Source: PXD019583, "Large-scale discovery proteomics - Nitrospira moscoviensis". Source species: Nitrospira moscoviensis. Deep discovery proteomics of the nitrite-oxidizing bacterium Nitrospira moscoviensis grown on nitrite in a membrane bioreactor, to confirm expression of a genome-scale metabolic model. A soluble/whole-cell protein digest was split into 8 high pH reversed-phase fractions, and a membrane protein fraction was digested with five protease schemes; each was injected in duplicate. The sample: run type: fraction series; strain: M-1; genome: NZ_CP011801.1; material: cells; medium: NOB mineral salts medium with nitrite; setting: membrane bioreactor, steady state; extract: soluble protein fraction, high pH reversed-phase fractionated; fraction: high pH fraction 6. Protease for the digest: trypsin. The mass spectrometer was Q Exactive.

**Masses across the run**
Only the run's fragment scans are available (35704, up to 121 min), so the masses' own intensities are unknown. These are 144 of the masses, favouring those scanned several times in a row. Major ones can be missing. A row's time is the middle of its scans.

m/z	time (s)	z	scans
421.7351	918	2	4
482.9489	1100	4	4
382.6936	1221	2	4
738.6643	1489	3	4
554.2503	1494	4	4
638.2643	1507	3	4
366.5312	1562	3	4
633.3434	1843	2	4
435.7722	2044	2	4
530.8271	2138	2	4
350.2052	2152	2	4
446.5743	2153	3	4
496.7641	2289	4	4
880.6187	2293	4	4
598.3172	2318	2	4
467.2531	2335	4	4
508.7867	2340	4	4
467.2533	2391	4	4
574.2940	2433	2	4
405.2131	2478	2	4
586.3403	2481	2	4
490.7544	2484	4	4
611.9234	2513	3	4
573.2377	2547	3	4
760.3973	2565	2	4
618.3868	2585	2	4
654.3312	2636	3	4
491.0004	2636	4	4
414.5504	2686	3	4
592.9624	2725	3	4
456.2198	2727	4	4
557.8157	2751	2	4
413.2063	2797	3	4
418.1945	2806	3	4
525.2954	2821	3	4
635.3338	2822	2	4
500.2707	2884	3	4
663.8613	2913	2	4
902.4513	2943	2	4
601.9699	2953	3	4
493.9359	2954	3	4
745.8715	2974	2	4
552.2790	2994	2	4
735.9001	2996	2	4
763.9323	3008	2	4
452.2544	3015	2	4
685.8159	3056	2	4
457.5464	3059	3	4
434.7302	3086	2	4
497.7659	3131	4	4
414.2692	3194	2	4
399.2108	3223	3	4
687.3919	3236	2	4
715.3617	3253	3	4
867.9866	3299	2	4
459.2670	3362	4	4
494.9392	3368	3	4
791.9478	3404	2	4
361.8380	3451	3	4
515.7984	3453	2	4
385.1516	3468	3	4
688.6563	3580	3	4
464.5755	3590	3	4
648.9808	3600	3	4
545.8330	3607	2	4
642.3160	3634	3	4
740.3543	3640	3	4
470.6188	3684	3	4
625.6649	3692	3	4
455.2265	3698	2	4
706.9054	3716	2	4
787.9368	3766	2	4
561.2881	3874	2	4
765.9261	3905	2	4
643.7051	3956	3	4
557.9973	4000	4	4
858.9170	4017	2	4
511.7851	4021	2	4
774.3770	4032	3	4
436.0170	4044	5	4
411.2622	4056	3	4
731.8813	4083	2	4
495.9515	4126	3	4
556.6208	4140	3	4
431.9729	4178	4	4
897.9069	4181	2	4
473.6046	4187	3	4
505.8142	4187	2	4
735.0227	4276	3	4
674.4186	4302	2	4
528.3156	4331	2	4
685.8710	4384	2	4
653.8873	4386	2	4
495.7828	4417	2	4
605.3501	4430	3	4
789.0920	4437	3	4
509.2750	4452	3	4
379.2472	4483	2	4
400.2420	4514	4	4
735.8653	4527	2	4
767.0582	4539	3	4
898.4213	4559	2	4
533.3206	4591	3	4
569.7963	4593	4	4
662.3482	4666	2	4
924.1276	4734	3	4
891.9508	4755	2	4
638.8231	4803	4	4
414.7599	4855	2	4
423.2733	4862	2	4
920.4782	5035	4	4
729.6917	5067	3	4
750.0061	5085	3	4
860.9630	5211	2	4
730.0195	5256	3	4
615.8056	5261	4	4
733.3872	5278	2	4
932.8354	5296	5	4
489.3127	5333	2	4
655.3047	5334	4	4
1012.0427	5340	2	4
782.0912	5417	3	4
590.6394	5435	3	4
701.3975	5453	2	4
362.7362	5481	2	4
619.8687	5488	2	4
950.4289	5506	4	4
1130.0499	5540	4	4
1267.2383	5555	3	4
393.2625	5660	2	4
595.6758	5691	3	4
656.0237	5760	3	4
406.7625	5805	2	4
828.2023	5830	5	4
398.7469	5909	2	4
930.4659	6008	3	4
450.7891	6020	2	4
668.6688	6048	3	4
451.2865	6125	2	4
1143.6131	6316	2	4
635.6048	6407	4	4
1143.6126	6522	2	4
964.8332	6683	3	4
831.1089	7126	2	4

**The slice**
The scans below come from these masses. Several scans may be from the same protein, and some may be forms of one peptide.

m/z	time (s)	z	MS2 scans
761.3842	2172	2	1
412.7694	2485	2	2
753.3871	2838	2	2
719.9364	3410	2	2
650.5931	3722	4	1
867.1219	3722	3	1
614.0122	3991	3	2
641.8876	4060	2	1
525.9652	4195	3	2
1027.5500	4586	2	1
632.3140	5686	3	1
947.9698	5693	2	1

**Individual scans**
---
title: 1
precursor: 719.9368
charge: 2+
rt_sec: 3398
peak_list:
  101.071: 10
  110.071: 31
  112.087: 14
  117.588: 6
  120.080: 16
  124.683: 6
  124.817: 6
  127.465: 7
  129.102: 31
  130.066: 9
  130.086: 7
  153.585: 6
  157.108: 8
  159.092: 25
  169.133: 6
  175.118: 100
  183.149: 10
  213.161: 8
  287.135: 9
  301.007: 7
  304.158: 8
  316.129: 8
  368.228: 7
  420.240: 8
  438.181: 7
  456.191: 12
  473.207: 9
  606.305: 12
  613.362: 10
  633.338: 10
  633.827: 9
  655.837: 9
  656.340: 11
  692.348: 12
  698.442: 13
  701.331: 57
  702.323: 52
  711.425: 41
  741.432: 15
Ion assignments: 175.12 (y1); 711.43 (precursor-NH3++); 741.43 (b6); 112.09 (R-NH3 immonium); 101.07 (Q immonium); 613.36 (b5); 157.11 (y1-H2O)
Plausible peptides:
1. RLTIEQPVLTLR, 0.90
From: YhdP central domain-containing protein (NITMOv2_3250, A0A0K2GFA7)

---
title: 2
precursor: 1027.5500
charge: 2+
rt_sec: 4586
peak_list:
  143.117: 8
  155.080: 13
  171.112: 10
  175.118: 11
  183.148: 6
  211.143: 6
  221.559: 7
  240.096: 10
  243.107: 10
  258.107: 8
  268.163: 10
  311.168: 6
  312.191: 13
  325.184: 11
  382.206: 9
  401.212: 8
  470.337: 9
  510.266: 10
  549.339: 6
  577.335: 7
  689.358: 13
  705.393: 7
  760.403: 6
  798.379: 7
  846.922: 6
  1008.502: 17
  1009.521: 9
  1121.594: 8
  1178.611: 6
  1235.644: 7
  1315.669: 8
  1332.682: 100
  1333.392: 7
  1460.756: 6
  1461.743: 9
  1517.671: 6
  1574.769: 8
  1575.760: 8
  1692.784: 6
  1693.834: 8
Ion assignments: 1332.68 (y14); 1008.50 (y10); 155.08 (internal-GP); 689.36 (y7); 325.18 (internal-PLN); 175.12 (y1); 268.16 (internal-GPL); 243.11 (internal-NQ); 171.11 (internal-GI); 382.21 (internal-GPLN); 1315.67 (y14-NH3); 1575.76 (y16 isotope); 1121.59 (y11); 1574.77 (y16); 143.12 (internal-GI-CO); 1235.64 (y13); 705.39 (b7-NH3); 577.34 (b6-NH3); 760.40 (y8); 1178.61 (y12); 211.14 (internal-PL); 1460.76 (y15); 183.15 (internal-PL-CO)
Plausible peptides:
1. LVGPLNQPGGITFAGGEVTAR, 0.99
From: YhdP central domain-containing protein (NITMOv2_3250, A0A0K2GFA7)

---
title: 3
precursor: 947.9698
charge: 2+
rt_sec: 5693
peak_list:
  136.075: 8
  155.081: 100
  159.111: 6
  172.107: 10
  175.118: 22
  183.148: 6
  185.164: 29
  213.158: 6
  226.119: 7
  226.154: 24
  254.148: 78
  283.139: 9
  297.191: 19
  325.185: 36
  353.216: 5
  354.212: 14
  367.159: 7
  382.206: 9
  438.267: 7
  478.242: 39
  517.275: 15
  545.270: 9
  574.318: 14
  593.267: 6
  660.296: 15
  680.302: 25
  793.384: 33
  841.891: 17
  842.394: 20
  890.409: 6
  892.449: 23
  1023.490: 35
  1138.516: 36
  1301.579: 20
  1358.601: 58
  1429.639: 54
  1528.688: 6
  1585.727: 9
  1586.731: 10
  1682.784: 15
Ion assignments: 155.08 (internal-PG); 254.15 (internal-PGV); 1358.60 (y12); 1429.64 (y13); 478.24 (y4); 325.19 (internal-PGVA); 1138.52 (y10); 1023.49 (y9); 793.38 (y7); 185.16 (a2); 680.30 (y6); 892.45 (y8); 175.12 (y1); 842.39 (y16++ isotope); 1301.58 (y11); 841.89 (y16++); 1682.78 (y16); 1586.73 (y15 isotope); 1585.73 (y15); 545.27 (internal-PGVAGY); 382.21 (internal-PGVAG); 136.08 (Y immonium); 593.27 (y5); 213.16 (b2)
Plausible peptides:
1. VIPGVAGYDMVLSDMTAR, 0.99
From: YhdP central domain-containing protein (NITMOv2_3250, A0A0K2GFA7)

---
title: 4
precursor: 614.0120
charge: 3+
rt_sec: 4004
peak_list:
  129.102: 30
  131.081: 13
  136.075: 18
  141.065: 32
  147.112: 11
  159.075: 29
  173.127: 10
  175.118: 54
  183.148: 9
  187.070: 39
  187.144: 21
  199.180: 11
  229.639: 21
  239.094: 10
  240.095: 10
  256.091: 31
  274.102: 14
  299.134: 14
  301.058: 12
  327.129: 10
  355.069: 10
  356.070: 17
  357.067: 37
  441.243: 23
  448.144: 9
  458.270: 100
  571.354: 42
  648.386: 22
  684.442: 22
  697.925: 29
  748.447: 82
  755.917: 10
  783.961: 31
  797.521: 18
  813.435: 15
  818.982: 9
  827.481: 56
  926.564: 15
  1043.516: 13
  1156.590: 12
Ion assignments: 458.27 (y4); 748.45 (y13++); 827.48 (y15++); 175.12 (y1); 571.35 (y5); 187.07 (b2); 256.09 (b3-H2O); 783.96 (y14++); 697.93 (y12++); 159.08 (a2); 441.24 (y4-NH3); 648.39 (y11++); 684.44 (y6); 229.64 (y4++); 797.52 (y7); 926.56 (y8); 274.10 (b3); 1043.52 (b10); 1156.59 (b11); 327.13 (b4-H2O)
Plausible peptides:
1. ADSATVNRVELILPSVR, 0.99
From: YhdP central domain-containing protein (NITMOv2_3250, A0A0K2GFA7)

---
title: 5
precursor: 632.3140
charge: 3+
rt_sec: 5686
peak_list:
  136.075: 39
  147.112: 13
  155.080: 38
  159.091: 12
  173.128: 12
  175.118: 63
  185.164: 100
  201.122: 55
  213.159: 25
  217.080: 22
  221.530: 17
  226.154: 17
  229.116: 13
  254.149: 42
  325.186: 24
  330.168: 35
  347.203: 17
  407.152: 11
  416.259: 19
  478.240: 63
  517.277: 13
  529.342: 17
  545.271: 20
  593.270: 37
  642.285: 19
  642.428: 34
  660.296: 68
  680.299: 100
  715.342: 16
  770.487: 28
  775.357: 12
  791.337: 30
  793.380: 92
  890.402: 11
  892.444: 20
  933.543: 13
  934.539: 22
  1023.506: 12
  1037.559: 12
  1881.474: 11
The same neutral mass as scan 3, in a different charge state and at about the same time. Shared peaks include that scan's b2, y1, y4, y5, y6, y7, y8 and y9.
Ion assignments: 680.30 (y6); 185.16 (a2); 793.38 (y7); 175.12 (y1); 478.24 (y4); 201.12 (internal-LS); 254.15 (internal-PGV); 136.08 (Y immonium); 155.08 (internal-PG); 593.27 (y5); 213.16 (b2); 325.19 (internal-PGVA); 545.27 (internal-PGVAGY); 892.44 (y8); 642.29 (y11-H2O++); 347.20 (y3); 1023.51 (y9); 173.13 (internal-LS-CO); 407.15 (internal-AGYD)
Plausible peptides:
1. VIPGVAGYDMVLSDMTAR, 0.99
From: YhdP central domain-containing protein (NITMOv2_3250, A0A0K2GFA7)

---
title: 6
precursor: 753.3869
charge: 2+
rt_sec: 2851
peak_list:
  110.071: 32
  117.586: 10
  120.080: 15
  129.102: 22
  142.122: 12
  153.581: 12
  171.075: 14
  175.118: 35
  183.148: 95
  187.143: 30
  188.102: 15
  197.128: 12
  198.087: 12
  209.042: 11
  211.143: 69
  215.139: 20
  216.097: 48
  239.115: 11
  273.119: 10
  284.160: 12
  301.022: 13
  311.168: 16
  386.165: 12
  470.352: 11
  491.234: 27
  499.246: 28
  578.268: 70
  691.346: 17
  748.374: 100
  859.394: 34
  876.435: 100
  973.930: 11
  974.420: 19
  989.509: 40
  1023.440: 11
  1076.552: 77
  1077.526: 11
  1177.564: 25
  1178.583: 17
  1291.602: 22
Ion assignments: 748.37 (y7); 876.44 (y8); 1076.55 (y10); 578.27 (y5); 216.10 (internal-TN); 989.51 (y9); 175.12 (y1); 859.39 (y8-NH3); 187.14 (a2); 499.25 (b5-H2O); 491.23 (y4); 215.14 (b2); 691.35 (y6); 311.17 (b3-H2O); 188.10 (internal-TN-CO); 198.09 (internal-TN-H2O); 197.13 (b2-H2O); 273.12 (internal-SGQ)
Plausible peptides:
1. LTNTSIQGISGQMR, 0.99
From: YhdP central domain-containing protein (NITMOv2_3250, A0A0K2GFA7)

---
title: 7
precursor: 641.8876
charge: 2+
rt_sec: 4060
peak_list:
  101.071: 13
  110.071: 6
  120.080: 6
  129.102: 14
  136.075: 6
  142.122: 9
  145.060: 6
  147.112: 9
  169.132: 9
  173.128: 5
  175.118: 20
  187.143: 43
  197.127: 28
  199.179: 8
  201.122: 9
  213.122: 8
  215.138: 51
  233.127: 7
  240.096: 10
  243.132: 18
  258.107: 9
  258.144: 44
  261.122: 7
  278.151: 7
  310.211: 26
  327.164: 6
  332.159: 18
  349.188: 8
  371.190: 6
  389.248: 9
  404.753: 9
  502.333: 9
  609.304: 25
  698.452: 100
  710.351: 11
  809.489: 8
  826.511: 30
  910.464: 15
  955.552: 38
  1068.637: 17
Ion assignments: 698.45 (y6); 215.14 (b2); 187.14 (a2); 955.55 (y8); 826.51 (y7); 197.13 (b2-H2O); 310.21 (b3-H2O); 175.12 (y1); 243.13 (internal-IE); 1068.64 (y9); 101.07 (Q immonium); 240.10 (internal-EQ-H2O); 404.75 (y7-H2O++); 258.11 (internal-EQ); 502.33 (y4); 389.25 (y3); 809.49 (y7-NH3); 371.19 (internal-IEQ)
Plausible peptides:
1. LTIEQPVLTLR, 0.99
From: YhdP central domain-containing protein (NITMOv2_3250, A0A0K2GFA7)
Probable co-eluting peptide: SGLISITPYAMK/2 at m/z 640.85, with 145.06 (b2); 147.11 (y1); 258.14 (b3); 278.15 (y2); 349.19 (y3); 609.30 (y5); 710.35 (y6); 910.46 (y8)

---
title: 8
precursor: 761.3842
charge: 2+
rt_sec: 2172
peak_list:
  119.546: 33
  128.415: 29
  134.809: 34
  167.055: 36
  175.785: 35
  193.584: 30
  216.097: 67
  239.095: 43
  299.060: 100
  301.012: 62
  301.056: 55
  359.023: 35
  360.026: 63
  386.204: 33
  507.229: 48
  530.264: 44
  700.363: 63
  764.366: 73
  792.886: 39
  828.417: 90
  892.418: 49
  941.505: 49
Against scan 6, this peptide measures about 15.99 Da heavier. Shifted by that mass: that scan's y4 to 507.23, y7 to 764.37, y8 to 892.42.
Ion assignments: 764.37 (y7); 892.42 (y8); 507.23 (y4)
Plausible peptides:
1. LTNTSIQGISGQM[+15.9949]R, 0.60
From: YhdP central domain-containing protein (NITMOv2_3250, A0A0K2GFA7), if the peptide is right

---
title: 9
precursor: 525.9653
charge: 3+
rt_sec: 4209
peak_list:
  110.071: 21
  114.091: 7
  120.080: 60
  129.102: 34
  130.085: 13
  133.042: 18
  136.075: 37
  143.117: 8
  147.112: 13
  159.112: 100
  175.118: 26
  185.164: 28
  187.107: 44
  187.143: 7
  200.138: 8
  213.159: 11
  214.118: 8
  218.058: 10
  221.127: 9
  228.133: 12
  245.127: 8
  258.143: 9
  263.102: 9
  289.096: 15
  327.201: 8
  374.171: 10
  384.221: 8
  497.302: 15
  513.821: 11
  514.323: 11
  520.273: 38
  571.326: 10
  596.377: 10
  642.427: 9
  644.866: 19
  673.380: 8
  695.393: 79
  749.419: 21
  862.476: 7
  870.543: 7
Ion assignments: 159.11 (a2); 695.39 (y12++); 120.08 (F immonium); 187.11 (b2); 175.12 (y1); 644.87 (y11++); 514.32 (y9++ isotope); 513.82 (y9++); 263.10 (internal-FD); 642.43 (y6); 870.54 (y8)
Plausible peptides:
1. SVTFDRVEAGLLIR, 0.90
From: YhdP central domain-containing protein (NITMOv2_3250, A0A0K2GFA7)

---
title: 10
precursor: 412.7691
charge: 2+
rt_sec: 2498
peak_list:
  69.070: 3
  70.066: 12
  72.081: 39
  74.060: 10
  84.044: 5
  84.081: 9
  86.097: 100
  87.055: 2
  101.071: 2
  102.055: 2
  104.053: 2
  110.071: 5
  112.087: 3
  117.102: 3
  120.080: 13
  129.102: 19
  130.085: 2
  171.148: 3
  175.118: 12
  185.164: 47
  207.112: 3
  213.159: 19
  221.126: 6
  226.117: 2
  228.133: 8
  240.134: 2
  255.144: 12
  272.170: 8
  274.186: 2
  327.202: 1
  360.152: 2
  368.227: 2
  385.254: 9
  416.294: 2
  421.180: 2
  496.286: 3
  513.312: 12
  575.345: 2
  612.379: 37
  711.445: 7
Ion assignments: 86.10 (L/I immonium); 185.16 (a2); 72.08 (V immonium); 612.38 (y5); 213.16 (b2); 255.14 (y2-NH3); 70.07 (P immonium); 513.31 (y4); 175.12 (y1); 385.25 (y3); 272.17 (y2); 228.13 (internal-VQ); 711.45 (y6); 84.04 (Q-NH3 immonium); 496.29 (y4-NH3); 112.09 (R-NH3 immonium); 101.07 (Q immonium); 368.23 (y3-NH3); 327.20 (internal-VVQ)
Plausible peptides:
1. IVVQLPR, 0.99
From: YhdP central domain-containing protein (NITMOv2_3250, A0A0K2GFA7)

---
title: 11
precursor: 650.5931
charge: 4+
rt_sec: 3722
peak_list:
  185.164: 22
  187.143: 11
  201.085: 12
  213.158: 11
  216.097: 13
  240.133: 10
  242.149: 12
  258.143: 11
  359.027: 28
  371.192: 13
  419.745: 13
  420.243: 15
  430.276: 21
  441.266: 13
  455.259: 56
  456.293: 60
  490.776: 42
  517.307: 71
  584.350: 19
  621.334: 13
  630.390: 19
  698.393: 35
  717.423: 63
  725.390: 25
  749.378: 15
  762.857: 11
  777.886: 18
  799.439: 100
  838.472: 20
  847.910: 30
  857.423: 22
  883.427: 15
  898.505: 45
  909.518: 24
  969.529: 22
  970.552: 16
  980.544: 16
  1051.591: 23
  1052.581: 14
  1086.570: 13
Ion assignments: 517.31 (y5); 717.42 (y7); 847.91 (b18-H2O++); 430.28 (y4); 630.39 (y6); 777.89 (b16++); 749.38 (b15++); 883.43 (b19-H2O++); 1086.57 (b11); 621.33 (b6); 216.10 (internal-GAS); 371.19 (b4); 242.15 (b3); 258.14 (internal-VSA); 240.13 (internal-VSA-H2O)
Plausible peptides:
1. GLAELHVSAAHPGEQGASAVSLSGVVR, 0.90
From: YhdP central domain-containing protein (NITMOv2_3250, A0A0K2GFA7)
Probable co-eluting peptide: ETGRIPALAAAVTNQPAIR/3 at m/z 650.37, with 456.29 (y4); 584.35 (y5); 698.39 (y6); 725.39 (b7); 799.44 (y7); 838.47 (b8); 898.51 (y8); 909.52 (b9); 980.54 (b10); 1051.59 (b11)

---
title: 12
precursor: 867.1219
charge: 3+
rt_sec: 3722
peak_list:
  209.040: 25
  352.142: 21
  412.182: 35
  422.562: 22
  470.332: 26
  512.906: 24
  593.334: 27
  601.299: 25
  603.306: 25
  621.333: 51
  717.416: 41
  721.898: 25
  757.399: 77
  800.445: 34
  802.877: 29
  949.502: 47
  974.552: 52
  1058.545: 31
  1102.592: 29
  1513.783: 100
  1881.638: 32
Ion assignments: 1513.78 (y16); 757.40 (y16++); 974.55 (y10); 621.33 (b6); 949.50 (b10); 717.42 (y7); 412.18 (internal-PGEQ); 1058.55 (y22++); 1102.59 (y12); 593.33 (a6)
Plausible peptides:
1. GLAELHVSAAHPGEQGASAVSLSGVVR, 0.60
From: YhdP central domain-containing protein (NITMOv2_3250, A0A0K2GFA7), if the peptide is right

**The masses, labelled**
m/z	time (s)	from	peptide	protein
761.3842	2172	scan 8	LTNTSIQGISGQM[+15.9949]R (uncertain)	YhdP central domain-containing protein (A0A0K2GFA7), if the peptide is right
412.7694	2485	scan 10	IVVQLPR	YhdP central domain-containing protein (A0A0K2GFA7)
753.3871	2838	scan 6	LTNTSIQGISGQMR	YhdP central domain-containing protein (A0A0K2GFA7)
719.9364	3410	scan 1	RLTIEQPVLTLR	YhdP central domain-containing protein (A0A0K2GFA7)
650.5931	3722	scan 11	GLAELHVSAAHPGEQGASAVSLSGVVR	YhdP central domain-containing protein (A0A0K2GFA7)
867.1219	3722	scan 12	GLAELHVSAAHPGEQGASAVSLSGVVR (uncertain)	YhdP central domain-containing protein (A0A0K2GFA7), if the peptide is right
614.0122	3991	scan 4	ADSATVNRVELILPSVR	YhdP central domain-containing protein (A0A0K2GFA7)
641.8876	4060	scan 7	LTIEQPVLTLR	YhdP central domain-containing protein (A0A0K2GFA7)
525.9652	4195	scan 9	SVTFDRVEAGLLIR	YhdP central domain-containing protein (A0A0K2GFA7)
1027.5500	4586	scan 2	LVGPLNQPGGITFAGGEVTAR	YhdP central domain-containing protein (A0A0K2GFA7)
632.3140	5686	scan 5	VIPGVAGYDMVLSDMTAR	YhdP central domain-containing protein (A0A0K2GFA7)
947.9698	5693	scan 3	VIPGVAGYDMVLSDMTAR	YhdP central domain-containing protein (A0A0K2GFA7)

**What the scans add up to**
- Scans 1, 2, 3, 4, 5, 6, 7, 9, 10 and 11: 9 peptides of YhdP central domain-containing protein (NITMOv2_3250, A0A0K2GFA7). These scans cover residues 105-116, 172-185, 189-215, 276-293, 484-504, 642-658, 866-872 and 895-908 of its 1119 residues. Scans 8 and 12 may belong here too.